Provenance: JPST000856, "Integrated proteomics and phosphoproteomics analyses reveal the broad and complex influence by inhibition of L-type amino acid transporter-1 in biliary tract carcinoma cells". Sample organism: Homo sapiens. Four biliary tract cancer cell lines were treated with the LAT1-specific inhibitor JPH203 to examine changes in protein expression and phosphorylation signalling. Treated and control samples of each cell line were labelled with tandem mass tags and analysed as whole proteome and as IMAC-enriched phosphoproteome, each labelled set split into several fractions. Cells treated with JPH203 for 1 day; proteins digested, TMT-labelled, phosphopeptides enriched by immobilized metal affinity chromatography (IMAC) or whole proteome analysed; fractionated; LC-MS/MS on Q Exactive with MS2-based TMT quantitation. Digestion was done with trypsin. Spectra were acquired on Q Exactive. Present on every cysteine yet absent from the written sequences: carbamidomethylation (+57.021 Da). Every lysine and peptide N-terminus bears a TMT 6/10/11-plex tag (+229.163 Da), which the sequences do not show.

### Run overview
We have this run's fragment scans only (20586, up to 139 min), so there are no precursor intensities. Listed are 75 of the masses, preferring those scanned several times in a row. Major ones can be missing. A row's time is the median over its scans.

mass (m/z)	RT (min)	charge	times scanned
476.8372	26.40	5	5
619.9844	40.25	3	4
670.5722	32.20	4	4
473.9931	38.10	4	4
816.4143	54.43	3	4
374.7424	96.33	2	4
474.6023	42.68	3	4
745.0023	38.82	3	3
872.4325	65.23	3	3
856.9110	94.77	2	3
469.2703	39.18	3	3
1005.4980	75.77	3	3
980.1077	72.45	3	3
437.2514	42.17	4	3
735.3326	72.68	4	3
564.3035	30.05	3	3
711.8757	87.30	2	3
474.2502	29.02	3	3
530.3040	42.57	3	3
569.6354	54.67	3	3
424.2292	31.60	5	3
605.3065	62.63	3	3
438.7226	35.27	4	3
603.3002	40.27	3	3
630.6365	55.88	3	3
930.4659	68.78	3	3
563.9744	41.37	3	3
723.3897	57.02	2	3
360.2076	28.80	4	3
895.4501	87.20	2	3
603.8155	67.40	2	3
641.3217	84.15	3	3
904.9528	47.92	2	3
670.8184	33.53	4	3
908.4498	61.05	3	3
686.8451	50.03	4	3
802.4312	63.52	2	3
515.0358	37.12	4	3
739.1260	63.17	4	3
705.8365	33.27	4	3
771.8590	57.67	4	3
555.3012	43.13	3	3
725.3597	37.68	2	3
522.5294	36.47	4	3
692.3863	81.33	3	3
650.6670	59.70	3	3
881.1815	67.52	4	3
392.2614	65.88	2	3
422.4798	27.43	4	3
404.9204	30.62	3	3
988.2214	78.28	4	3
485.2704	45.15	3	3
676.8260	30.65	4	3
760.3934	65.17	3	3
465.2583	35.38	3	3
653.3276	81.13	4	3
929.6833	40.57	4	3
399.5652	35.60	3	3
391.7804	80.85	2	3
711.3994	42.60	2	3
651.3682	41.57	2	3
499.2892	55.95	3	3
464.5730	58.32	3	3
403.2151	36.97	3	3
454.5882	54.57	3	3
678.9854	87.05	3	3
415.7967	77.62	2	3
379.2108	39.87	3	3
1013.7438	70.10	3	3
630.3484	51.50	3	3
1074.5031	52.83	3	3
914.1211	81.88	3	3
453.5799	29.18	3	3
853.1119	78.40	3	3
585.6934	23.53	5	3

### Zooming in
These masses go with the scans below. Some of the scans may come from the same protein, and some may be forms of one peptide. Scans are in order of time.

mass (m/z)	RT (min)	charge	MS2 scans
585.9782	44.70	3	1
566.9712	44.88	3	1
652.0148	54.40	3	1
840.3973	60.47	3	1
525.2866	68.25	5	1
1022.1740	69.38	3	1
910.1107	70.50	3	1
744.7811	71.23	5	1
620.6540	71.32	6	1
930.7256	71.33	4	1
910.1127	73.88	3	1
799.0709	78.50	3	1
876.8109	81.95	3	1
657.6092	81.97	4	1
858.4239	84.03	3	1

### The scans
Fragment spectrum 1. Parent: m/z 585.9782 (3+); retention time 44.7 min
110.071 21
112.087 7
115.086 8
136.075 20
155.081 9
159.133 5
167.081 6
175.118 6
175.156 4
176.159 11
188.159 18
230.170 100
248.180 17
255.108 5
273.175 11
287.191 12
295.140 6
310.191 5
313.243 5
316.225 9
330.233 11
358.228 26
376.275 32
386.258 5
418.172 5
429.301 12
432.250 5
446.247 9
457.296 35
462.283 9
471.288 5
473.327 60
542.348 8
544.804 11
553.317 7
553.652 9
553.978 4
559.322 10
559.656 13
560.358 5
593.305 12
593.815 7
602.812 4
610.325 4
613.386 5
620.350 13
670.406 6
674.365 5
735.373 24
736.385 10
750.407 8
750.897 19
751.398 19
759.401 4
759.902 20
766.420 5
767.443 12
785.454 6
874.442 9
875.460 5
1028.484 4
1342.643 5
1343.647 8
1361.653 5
Marked peaks:
mz,ion
376.275,y1 +K
473.327,y2 +P
287.191,b1 +G
358.228,b2 +A
457.296,b3 +V
446.247,b6++ +YDR
542.348,y3-H3PO4
613.386,y4-H3PO4
670.406,y5-H3PO4
462.283,y7-H3PO4++
330.233,a2
429.301,a3
553.317,precursor-H3PO4+++
112.087,Imm-R-NH3
136.075,Imm-Y
230.170,intact tag
553.652,precursor-H3PO4+++ iso1
Shortlist:
- GAVYDRPGAS[Phospho]PK 0.99
From: Nuclear pore complex protein Nup160 (NUP160, Q12769)

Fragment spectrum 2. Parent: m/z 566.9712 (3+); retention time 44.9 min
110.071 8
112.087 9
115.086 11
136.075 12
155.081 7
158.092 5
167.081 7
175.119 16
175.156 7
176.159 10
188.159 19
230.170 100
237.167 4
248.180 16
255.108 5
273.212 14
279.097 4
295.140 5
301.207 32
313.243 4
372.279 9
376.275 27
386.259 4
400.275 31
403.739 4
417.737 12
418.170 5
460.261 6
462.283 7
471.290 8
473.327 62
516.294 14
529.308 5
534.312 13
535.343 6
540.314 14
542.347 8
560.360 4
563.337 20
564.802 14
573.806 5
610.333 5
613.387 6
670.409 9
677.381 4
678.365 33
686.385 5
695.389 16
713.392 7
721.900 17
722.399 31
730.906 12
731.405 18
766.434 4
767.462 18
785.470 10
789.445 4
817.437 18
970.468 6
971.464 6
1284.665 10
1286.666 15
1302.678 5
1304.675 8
Relative to scan 1, this peptide measures about 57.02 Da lighter. The peaks in common include scan 1's y1 and y2. Moved by the same mass, divided by the ion's charge: scan 1's b2 to 301.207 (b1 here), b3 to 400.275 (b2 here), b6++ to 417.737 (b5++ here).
Marked peaks:
mz,ion
376.275,y1 +K
473.327,y2 +P
237.167,y2++
301.207,b1 +A
400.275,b2 +V
563.337,b3 +Y
678.365,b4 +D
417.737,b5++ +R
542.347,y3-H3PO4
613.387,y4-H3PO4
670.409,y5-H3PO4
767.462,y6-H3PO4
462.283,y7-H3PO4++
817.437,b5-NH3
564.802,b9-H3PO4++
273.212,a1
372.279,a2
535.343,a3
534.312,precursor-H3PO4+++
155.081,int(PG)
279.097,int(YD)
112.087,Imm-R-NH3
136.075,Imm-Y
230.170,intact tag
Shortlist:
- AVYDRPGAS[Phospho]PK 0.99
From: Nuclear pore complex protein Nup160 (NUP160, Q12769)

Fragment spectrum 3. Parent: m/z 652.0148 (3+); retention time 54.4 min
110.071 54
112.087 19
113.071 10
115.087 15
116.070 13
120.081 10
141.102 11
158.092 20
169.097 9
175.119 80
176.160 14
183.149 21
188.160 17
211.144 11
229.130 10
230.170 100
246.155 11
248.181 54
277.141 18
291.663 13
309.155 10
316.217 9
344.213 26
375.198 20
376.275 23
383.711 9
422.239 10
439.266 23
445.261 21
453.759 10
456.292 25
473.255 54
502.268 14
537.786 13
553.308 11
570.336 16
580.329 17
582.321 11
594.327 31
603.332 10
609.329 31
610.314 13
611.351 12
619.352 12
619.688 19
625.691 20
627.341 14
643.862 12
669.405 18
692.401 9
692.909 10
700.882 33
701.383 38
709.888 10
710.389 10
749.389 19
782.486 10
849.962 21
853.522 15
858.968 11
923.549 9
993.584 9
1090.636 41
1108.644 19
Marked peaks:
mz,ion
175.119,y1 +R
246.155,y2 +A
456.292,y4 +PL
570.336,y5 +N
669.405,y6 +V
782.486,y7 +L
853.522,y8 +A
344.213,b1 +N
473.255,b2 +E
610.314,b3 +H
383.711,b4++ +R
158.092,y1-NH3
229.130,y2-NH3
439.266,y4-NH3
553.308,y5-NH3
993.584,y10-H3PO4
1090.636,y11-H3PO4
692.401,y13-H3PO4++
749.389,b4-NH3
375.198,b4-NH3++
502.268,b7-H3PO4++
537.786,b8-H3PO4++
594.327,b9-H3PO4++
643.862,b10-H3PO4++
700.882,b11-H3PO4++
316.217,a1
445.261,a2
582.321,a3
619.352,precursor-H3PO4+++
141.102,int(PA-CO)
169.097,int(PA)
183.149,int(PL-CO)
211.144,int(PL)
110.071,Imm-H
112.087,Imm-R-NH3
230.170,intact tag
619.688,precursor-H3PO4+++ iso1
692.909,y13-H3PO4++ iso1
701.383,b11-H3PO4++ iso1
Shortlist:
- NEHRPAS[Phospho]ALVNPLAR 0.99
From: Protein transport protein Sec16A (SEC16A, O15027)

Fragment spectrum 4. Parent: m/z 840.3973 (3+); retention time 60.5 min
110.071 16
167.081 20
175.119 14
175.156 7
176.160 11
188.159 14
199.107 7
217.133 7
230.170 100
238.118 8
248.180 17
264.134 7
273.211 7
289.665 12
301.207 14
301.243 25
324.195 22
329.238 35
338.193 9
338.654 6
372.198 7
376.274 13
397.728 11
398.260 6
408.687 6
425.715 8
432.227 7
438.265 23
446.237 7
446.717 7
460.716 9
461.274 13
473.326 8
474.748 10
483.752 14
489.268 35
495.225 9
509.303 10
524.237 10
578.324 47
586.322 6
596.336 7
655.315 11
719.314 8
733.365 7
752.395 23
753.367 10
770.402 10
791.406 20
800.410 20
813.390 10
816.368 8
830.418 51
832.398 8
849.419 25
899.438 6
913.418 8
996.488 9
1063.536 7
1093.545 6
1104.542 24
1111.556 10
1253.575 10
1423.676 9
Marked peaks:
mz,ion
175.119,y1 +R
719.314,y6
816.368,y7 +P
408.687,y7++
913.418,y8 +P
301.207,b1 +A
438.265,b2 +H
509.303,b3 +A
338.654,b4++ +S[Phospho]
460.716,b6++ +PF
372.198,y3-CH4SO
655.315,y6-CH4SO
849.419,y8-CH4SO
1104.542,y11-CH4SO
578.324,b4-H3PO4
289.665,b4-H3PO4++
338.193,b5-H3PO4++
495.225,b7-H2O++
483.752,b8-H3PO4++
273.211,a1
110.071,Imm-H
230.170,intact tag
Shortlist:
- AHAS[Phospho]PFSGALTPSAPPGPEM[Oxidation]NR with an M+2 precursor 0.98
From: Protein transport protein Sec16A (SEC16A, O15027)

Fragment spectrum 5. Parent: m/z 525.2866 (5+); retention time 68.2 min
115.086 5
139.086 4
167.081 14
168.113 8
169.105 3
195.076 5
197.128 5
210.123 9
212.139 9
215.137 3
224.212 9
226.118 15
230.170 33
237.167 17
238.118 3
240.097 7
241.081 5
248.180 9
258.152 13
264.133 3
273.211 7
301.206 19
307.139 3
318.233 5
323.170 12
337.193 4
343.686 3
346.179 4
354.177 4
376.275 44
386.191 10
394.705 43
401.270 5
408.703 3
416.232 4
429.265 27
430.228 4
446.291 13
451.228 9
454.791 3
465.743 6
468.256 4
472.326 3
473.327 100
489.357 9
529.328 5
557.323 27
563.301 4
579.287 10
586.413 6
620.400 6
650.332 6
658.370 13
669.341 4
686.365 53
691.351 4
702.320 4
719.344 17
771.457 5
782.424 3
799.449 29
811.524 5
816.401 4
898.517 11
Marked peaks:
mz,ion
376.275,y1 +K
473.327,y2 +P
237.167,y2++
586.413,y3 +L
811.524,y5 +PQ
454.791,y6++ +P
301.206,b1 +A
429.265,b2 +Q
557.323,b3 +Q
686.365,b4 +E
799.449,b5 +L
898.517,b6 +V
669.341,b4-NH3
782.424,b5-NH3
273.211,a1
401.270,a2
529.328,a3
658.370,a4
771.457,a5
197.128,int(VP)
226.118,int(PQ)
323.170,int(PPQ)
354.177,int(PQQ)
451.228,int(PPQQ)
579.287,int(PPQQQ)
230.170,intact tag
Shortlist:
- AQQELVPPQQQAS[Phospho]PPQLPK 0.99
From: Protein transport protein Sec16A (SEC16A, O15027)

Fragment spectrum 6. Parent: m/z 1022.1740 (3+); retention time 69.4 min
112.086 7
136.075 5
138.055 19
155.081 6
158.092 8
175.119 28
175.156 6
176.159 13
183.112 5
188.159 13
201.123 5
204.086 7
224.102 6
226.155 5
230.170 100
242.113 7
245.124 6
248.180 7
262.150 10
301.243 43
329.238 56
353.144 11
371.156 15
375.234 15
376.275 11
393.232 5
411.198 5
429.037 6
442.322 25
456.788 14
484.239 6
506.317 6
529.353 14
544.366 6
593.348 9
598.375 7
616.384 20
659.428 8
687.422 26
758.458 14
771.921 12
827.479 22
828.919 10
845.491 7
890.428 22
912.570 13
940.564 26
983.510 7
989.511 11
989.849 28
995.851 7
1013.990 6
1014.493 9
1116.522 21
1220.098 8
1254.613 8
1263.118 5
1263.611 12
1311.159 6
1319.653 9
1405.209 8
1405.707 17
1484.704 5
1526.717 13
Marked peaks:
mz,ion
175.119,y1 +R
262.150,y2 +S
375.234,y3 +L
890.428,y9
1116.522,y11 +PE
828.919,y16++
1013.990,y20++
329.238,b1 +V
442.322,b2 +L
529.353,b3 +S
616.384,b4 +S
687.422,b5 +A
758.458,b6 +A
158.092,y1-NH3
245.124,y2-NH3
1254.613,y12-H2O
1526.717,y15-NH3
1263.118,y26-H3PO4++
1319.653,y27-H3PO4++
598.375,b4-H2O
827.479,b7-H3PO4
940.564,b8-H3PO4
301.243,a1
659.428,a5
989.511,precursor-H3PO4+++
155.081,int(PG)
183.112,int(LS-H2O)
201.123,int(LS)
224.102,int(PGS-H2O)
242.113,int(PGS)
371.156,int(PGSE)
484.239,int(PGSEL)
112.086,Imm-R-NH3
230.170,intact tag
989.849,precursor-H3PO4+++ iso1
1014.493,y20++ iso1
1263.611,y26-H3PO4++ iso1
Shortlist:
- VLSSAAS[Phospho]LPGSELPSSRPEGSQGGELSR 0.55
- VLSSAASLPGS[Phospho]ELPSSRPEGSQGGELSR 0.45
Localization is not certain.
From: Protein transport protein Sec16A (SEC16A, O15027)

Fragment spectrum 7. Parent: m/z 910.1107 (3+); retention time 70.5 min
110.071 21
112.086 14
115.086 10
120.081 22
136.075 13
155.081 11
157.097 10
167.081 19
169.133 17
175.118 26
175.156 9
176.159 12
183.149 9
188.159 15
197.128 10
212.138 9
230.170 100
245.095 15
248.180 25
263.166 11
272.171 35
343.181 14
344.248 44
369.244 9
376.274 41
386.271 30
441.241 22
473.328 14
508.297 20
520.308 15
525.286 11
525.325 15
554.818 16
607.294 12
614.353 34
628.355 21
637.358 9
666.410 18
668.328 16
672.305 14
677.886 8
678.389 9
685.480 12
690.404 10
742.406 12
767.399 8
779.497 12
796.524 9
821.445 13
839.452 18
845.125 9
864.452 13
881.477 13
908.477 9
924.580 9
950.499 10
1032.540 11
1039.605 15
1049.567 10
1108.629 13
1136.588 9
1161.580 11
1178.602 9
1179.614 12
Marked peaks:
mz,ion
175.118,y1 +R
272.171,y2 +P
525.325,y4 +PR
263.166,y4++
343.181,y5++ +C
881.477,y7 +PV
441.241,y7++
386.271,b1 +R
796.524,b5
924.580,b6 +Q
1039.605,b7 +D
520.308,b7++
508.297,y4-NH3
668.328,y5-NH3
767.399,y6-NH3
864.452,y7-NH3
950.499,y8-H3PO4
1049.567,y9-H3PO4
525.286,y9-H3PO4++
1178.602,y10-H3PO4
666.410,b4-NH3
779.497,b5-NH3
1108.629,b8-H3PO4
554.818,b8-H3PO4++
628.355,b9-H3PO4++
677.886,b10-H3PO4++
742.406,b11-H3PO4++
169.133,int(PV-CO)
197.128,int(PV)
112.086,Imm-R-NH3
120.081,Imm-F
230.170,intact tag
678.389,b10-H3PO4++ iso1
1179.614,y10-H3PO4 iso1
Shortlist:
- RPLSIQDS[Phospho]FVEVS[Phospho]PVCPRPR 0.99
From: Semaphorin-4B (SEMA4B, Q9NPR2)

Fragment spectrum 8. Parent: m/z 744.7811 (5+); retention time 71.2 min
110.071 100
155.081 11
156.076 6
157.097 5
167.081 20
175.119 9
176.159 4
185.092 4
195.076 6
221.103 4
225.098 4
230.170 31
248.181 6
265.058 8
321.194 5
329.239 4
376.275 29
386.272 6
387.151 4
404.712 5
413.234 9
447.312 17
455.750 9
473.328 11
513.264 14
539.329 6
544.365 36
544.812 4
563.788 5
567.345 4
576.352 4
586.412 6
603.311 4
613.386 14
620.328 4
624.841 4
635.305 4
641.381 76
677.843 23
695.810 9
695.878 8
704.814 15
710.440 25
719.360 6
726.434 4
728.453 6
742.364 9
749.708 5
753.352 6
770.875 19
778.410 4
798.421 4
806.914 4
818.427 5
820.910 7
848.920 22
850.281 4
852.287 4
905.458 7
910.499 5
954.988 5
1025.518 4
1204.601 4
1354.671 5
Marked peaks:
mz,ion
376.275,y1 +K
447.312,y2 +A
544.365,y3 +P
404.712,y5++ +PS[Phospho]
386.272,b1 +R
910.499,b6
455.750,b6++
1025.518,b7 +D
513.264,b7++
563.788,b8++ +T
620.328,b9++ +L
1354.671,b10 +D
677.843,b10++
742.364,b11++ +E
770.875,b12++ +G
848.920,b14++ +VG
905.458,b15++ +L
954.988,b16++ +V
749.708,b19+++ +HSN
613.386,y4-H3PO4
710.440,y5-H3PO4
567.345,b3-NH3
157.097,int(GV)
225.098,int(HS)
265.058,int(PS[Phospho])
110.071,Imm-H
230.170,intact tag
Shortlist:
- RPTPNDDTLDEGVGLVHSNIATEHIPS[Phospho]PAK with an M+1 precursor 0.85
- RPTPNDDTLDEGVGLVHSN[Deamidated]IATEHIPS[Phospho]PAK 0.15
Either deamidation, or the instrument picked a heavier isotope.
From: Hydroxymethylglutaryl-CoA synthase, cytoplasmic (HMGCS1, Q01581)

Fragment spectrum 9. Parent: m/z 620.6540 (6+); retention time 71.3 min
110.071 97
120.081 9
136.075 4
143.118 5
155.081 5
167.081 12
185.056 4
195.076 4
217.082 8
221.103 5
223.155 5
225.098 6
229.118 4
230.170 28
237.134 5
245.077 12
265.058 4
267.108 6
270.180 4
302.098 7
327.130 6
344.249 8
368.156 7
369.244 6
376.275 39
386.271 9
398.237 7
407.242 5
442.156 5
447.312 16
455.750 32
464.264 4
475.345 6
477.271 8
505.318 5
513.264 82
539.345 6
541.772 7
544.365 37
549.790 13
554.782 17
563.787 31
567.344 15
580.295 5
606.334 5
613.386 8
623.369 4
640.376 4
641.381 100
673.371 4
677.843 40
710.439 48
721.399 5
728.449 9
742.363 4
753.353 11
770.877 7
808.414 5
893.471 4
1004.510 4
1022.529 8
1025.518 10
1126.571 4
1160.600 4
Marked peaks:
mz,ion
376.275,y1 +K
447.312,y2 +A
544.365,y3 +P
808.414,y5 +PS[Phospho]
386.271,b1 +R
398.237,b5++
455.750,b6++ +D
1025.518,b7 +D
513.264,b7++
1126.571,b8 +T
563.787,b8++
677.843,b10++ +LD
742.363,b11++ +E
770.877,b12++ +G
613.386,y4-H3PO4
710.439,y5-H3PO4
567.344,b3-NH3
893.471,b6-NH3
554.782,b8-H2O++
217.082,int(DT)
225.098,int(HS)
229.118,int(LD)
237.134,int(VH)
245.077,int(DE)
265.058,int(PS[Phospho])
267.108,int(EH)
270.180,int(VGL)
302.098,int(DEG)
327.130,int(PND)
368.156,int(TEH)
407.242,int(GLVH)
442.156,int(PNDD)
110.071,Imm-H
230.170,intact tag
Shortlist:
- RPTPNDDTLDEGVGLVHSNIATEHIPS[Phospho]PAK 0.90
From: Hydroxymethylglutaryl-CoA synthase, cytoplasmic (HMGCS1, Q01581)

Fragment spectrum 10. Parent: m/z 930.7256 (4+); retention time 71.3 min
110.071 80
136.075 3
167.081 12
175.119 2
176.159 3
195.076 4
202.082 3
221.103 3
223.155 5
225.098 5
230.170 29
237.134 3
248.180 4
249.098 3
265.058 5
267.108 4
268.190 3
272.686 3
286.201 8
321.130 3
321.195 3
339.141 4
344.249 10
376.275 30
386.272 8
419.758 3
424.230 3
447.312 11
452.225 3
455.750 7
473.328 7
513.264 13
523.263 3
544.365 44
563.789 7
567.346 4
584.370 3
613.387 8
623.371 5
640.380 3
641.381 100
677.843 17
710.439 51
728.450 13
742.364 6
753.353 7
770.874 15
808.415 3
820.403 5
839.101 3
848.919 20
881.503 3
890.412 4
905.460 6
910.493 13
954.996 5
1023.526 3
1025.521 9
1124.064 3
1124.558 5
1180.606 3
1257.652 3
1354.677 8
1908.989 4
Marked peaks:
mz,ion
376.275,y1 +K
447.312,y2 +A
544.365,y3 +P
272.686,y3++
808.415,y5 +PS[Phospho]
386.272,b1 +R
584.370,b3 +PT
910.493,b6 +PND
455.750,b6++
1025.521,b7 +D
513.264,b7++
563.789,b8++ +T
1354.677,b10 +LD
677.843,b10++
742.364,b11++ +E
770.874,b12++ +G
820.403,b13++ +V
848.919,b14++ +G
905.460,b15++ +L
1908.989,b16 +V
954.996,b16++
1023.526,b17++ +H
1124.064,b19++ +SN
1180.606,b20++ +I
613.387,y4-H3PO4
710.439,y5-H3PO4
567.346,b3-NH3
1257.652,b22-H2O++
202.082,int(SN)
225.098,int(HS)
237.134,int(VH)
249.098,int(EH-H2O)
265.058,int(PS[Phospho])
267.108,int(EH)
321.130,int(HSN-H2O)
339.141,int(HSN)
452.225,int(HSNI)
110.071,Imm-H
230.170,intact tag
1124.558,b19++ iso1
Shortlist:
- RPTPNDDTLDEGVGLVHSNIATEHIPS[Phospho]PAK with an M+1 precursor 0.98
From: Hydroxymethylglutaryl-CoA synthase, cytoplasmic (HMGCS1, Q01581)

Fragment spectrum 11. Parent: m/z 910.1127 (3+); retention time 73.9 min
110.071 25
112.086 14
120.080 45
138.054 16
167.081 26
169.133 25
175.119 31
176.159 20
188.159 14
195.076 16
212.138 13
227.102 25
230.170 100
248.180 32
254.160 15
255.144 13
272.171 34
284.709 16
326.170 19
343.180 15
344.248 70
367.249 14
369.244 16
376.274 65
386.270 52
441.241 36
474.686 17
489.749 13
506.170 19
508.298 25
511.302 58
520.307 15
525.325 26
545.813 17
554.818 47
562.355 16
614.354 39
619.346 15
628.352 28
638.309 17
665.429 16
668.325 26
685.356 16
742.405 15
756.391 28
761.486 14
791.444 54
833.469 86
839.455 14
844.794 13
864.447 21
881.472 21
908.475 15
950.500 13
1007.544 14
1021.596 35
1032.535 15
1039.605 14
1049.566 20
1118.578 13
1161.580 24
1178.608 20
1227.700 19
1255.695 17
Same precursor as scan 7, but 3 min later. A modification may sit on another residue here, which would move the fragments between the two sites. Shared peaks include scan 7's b1, y1, y2, y4, y5++, y7 and y7++.
Marked peaks:
mz,ion
175.119,y1 +R
272.171,y2 +P
525.325,y4 +PR
685.356,y5 +C
343.180,y5++
881.472,y7 +PV
441.241,y7++
386.270,b1 +R
254.160,y2-H2O
255.144,y2-NH3
508.298,y4-NH3
668.325,y5-NH3
864.447,y7-NH3
950.500,y8-H3PO4
1049.566,y9-H3PO4
1178.608,y10-H3PO4
756.391,y13-H3PO4++
665.429,b4-H3PO4
1021.596,b7-H3PO4
511.302,b7-H3PO4++
554.818,b8-H3PO4++
1255.695,b9-H3PO4
628.352,b9-H3PO4++
742.405,b11-H3PO4++
112.086,Imm-R-NH3
120.080,Imm-F
230.170,intact tag
Shortlist:
- RPLS[Phospho]IQDSFVEVS[Phospho]PVCPRPR 0.80
- RPLSIQDS[Phospho]FVEVS[Phospho]PVCPRPR 0.20
Localization is not certain.
From: Semaphorin-4B (SEMA4B, Q9NPR2)

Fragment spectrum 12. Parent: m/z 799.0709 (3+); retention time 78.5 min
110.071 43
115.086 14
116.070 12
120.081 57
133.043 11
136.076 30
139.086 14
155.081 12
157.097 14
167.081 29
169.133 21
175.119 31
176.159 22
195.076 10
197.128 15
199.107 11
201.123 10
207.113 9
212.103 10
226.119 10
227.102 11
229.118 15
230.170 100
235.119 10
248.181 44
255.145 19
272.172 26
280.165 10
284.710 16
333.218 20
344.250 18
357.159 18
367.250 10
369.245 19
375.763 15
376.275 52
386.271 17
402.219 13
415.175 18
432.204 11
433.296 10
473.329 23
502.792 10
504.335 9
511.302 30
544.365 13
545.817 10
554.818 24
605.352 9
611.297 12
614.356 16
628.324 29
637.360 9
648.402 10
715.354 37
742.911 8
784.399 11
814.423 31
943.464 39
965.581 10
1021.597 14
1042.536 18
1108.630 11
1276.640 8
Against scan 7, this peptide measures about 333.12 Da lighter. Shared peaks include that scan's b1, y1 and y2.
Marked peaks:
mz,ion
175.119,y1 +R
272.172,y2 +P
432.204,y3 +C
628.324,y5 +PV
715.354,y6 +S
814.423,y7 +V
943.464,y8 +E
1042.536,y9 +V
1276.640,y11 +SF
386.271,b1 +R
255.145,y2-NH3
415.175,y3-NH3
611.297,y5-NH3
333.218,b4-H3PO4++
1021.597,b7-H3PO4
511.302,b7-H3PO4++
1108.630,b8-H3PO4
554.818,b8-H3PO4++
357.159,int(PVC)
120.081,Imm-F
133.043,Imm-C(cam)
230.170,intact tag
Shortlist:
- RPLS[Phospho]IQDSFVEVSPVCPR 0.99
From: Semaphorin-4B (SEMA4B, Q9NPR2)

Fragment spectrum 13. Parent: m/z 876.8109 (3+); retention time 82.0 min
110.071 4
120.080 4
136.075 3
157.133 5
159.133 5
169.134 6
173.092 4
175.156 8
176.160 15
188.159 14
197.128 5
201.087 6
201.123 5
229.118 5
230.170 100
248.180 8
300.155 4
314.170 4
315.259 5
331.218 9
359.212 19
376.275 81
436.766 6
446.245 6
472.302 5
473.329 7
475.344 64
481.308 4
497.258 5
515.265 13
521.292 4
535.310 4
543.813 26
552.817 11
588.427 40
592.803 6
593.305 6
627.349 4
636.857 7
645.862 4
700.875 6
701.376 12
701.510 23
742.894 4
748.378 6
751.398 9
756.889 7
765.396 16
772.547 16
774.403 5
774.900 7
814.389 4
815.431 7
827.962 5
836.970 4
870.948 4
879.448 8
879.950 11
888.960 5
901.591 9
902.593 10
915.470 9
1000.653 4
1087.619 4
Marked peaks:
mz,ion
376.275,y1 +K
475.344,y2 +V
588.427,y3 +I
701.510,y4 +L
772.547,y5 +A
901.591,y6 +E
1000.653,y7 +V
359.212,b1 +E
446.245,b2 +S
592.803,b6++
814.389,b10++
515.265,b3-H3PO4
436.766,b4-H3PO4++
543.813,b6-H3PO4++
700.875,b9-H3PO4++
765.396,b10-H3PO4++
879.448,b12-H3PO4++
331.218,a1
173.092,int(EA-CO)
201.087,int(EA)
201.123,int(EV-CO)
229.118,int(EV)
300.155,int(VEA)
314.170,int(EAL)
230.170,intact tag
593.305,b6++ iso1
701.376,b9-H3PO4++ iso1
879.950,b12-H3PO4++ iso1
902.593,y6 iso1
Shortlist:
- ESS[Phospho]KVDANEEVEALIVK with an M+1 precursor 0.95
From: Multidrug resistance-associated protein 1 (ABCC1, P33527)

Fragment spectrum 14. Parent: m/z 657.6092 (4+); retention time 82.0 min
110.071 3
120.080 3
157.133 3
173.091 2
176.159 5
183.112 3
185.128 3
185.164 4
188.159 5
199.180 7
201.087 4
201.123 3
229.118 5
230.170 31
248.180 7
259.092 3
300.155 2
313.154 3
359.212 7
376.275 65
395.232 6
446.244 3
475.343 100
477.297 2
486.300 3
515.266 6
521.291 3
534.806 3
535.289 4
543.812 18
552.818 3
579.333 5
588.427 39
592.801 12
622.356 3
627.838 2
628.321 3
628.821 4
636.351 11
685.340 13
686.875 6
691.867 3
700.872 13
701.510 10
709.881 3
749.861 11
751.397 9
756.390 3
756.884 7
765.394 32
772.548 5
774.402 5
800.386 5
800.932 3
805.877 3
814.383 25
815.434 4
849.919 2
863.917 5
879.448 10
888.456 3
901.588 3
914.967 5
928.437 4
Marked peaks:
mz,ion
376.275,y1 +K
475.343,y2 +V
588.427,y3 +I
701.510,y4 +L
772.548,y5 +A
901.588,y6 +E
359.212,b1 +E
446.244,b2 +S
535.289,b5++ +S[Phospho]KV
592.801,b6++ +D
628.321,b7++ +A
685.340,b8++ +N
749.861,b9++ +E
814.383,b10++ +E
863.917,b11++ +V
928.437,b12++ +E
515.266,b3-H3PO4
486.300,b5-H3PO4++
543.812,b6-H3PO4++
579.333,b7-H3PO4++
636.351,b8-H3PO4++
700.872,b9-H3PO4++
765.394,b10-H3PO4++
805.877,b10-NH3++
879.448,b12-H3PO4++
914.967,b13-H3PO4++
157.133,int(AL-CO)
173.091,int(EA-CO)
185.128,int(AL)
201.087,int(EA)
201.123,int(EV-CO)
229.118,int(EV)
259.092,int(EE)
300.155,int(VEA)
230.170,intact tag
628.821,b7++ iso1
Shortlist:
- ESS[Phospho]KVDANEEVEALIVK 0.95
From: Multidrug resistance-associated protein 1 (ABCC1, P33527)

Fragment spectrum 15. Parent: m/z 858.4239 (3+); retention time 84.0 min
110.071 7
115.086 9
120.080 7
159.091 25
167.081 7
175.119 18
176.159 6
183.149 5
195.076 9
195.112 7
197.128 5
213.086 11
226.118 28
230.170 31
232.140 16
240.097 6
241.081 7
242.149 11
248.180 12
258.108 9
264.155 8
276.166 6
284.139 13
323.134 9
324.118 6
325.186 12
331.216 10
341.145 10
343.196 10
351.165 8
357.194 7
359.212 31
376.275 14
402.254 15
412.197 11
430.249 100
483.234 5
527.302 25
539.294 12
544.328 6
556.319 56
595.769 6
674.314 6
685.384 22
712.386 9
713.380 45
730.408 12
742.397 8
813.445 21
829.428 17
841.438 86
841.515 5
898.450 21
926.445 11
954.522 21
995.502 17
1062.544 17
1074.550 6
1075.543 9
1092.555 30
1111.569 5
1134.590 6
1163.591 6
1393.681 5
Marked peaks:
mz,ion
175.119,y1 +R
232.140,y2 +G
556.319,y5 +PQV
742.397,y6 +W
829.428,y7 +S
595.769,y10++ +PPS[Phospho]
359.212,b1 +E
430.249,b2 +A
527.302,b3 +P
713.380,b4 +W
841.438,b5 +Q
954.522,b6 +I
539.294,y5-NH3
898.450,y8-H3PO4
995.502,y9-H3PO4
1092.555,y10-H3PO4
1163.591,y11-H3PO4
1393.681,y13-H3PO4
331.216,a1
402.254,a2
685.384,a4
813.445,a5
195.112,int(PP)
226.118,int(PQ)
240.097,int(QE-H2O)
242.149,int(QI)
258.108,int(QE)
284.139,int(PW)
325.186,int(PQV)
412.197,int(PWQ)
483.234,int(APWQ)
159.091,Imm-W
230.170,intact tag
Shortlist:
- EAPWQIQETAPPS[Phospho]SWPQVGR 0.85
From: Multidrug resistance-associated protein 1 (ABCC1, P33527)

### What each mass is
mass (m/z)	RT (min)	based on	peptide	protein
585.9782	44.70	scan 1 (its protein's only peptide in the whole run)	GAVYDRPGAS[Phospho]PK	NUP160 (rests on one peptide)
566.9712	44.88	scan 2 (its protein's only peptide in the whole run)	AVYDRPGAS[Phospho]PK	NUP160 (rests on one peptide)
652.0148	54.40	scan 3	NEHRPAS[Phospho]ALVNPLAR	SEC16A
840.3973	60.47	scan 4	AHAS[Phospho]PFSGALTPSAPPGPEM[Oxidation]NR with an M+2 precursor	SEC16A
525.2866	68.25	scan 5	AQQELVPPQQQAS[Phospho]PPQLPK	SEC16A
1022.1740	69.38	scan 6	VLSSAAS[Phospho]LPGSELPSSRPEGSQGGELSR (site uncertain)	SEC16A
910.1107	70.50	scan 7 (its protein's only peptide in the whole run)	RPLSIQDS[Phospho]FVEVS[Phospho]PVCPRPR	SEMA4B (rests on one peptide)
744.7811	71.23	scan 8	RPTPNDDTLDEGVGLVHSNIATEHIPS[Phospho]PAK with an M+1 precursor	HMGCS1
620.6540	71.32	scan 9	RPTPNDDTLDEGVGLVHSNIATEHIPS[Phospho]PAK	HMGCS1
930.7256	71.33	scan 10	RPTPNDDTLDEGVGLVHSNIATEHIPS[Phospho]PAK with an M+1 precursor	HMGCS1
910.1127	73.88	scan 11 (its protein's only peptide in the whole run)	RPLS[Phospho]IQDSFVEVS[Phospho]PVCPRPR (site uncertain)	SEMA4B (rests on one peptide)
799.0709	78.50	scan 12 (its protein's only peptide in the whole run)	RPLS[Phospho]IQDSFVEVSPVCPR	SEMA4B (rests on one peptide)
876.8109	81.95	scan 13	ESS[Phospho]KVDANEEVEALIVK with an M+1 precursor	ABCC1
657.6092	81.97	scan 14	ESS[Phospho]KVDANEEVEALIVK	ABCC1
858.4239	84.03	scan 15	EAPWQIQETAPPS[Phospho]SWPQVGR	ABCC1

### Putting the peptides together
- Scans 1 and 2: 2 peptides of Nuclear pore complex protein Nup160 (NUP160, Q12769). These scans cover residues 1148-1159 of its 1436 residues.
- Scans 3, 4, 5 and 6: 4 peptides of Protein transport protein Sec16A (SEC16A, O15027). These scans cover residues 119-140, 325-339, 1057-1075 and 2265-2292 of its 2357 residues.
- Scans 7, 11 and 12: 2 peptides of Semaphorin-4B (SEMA4B, Q9NPR2). These scans cover residues 806-825 of its 837 residues.
- Scans 13, 14 and 15: 2 peptides of Multidrug resistance-associated protein 1 (ABCC1, P33527). These scans cover residues 287-303 and 1273-1292 of its 1531 residues.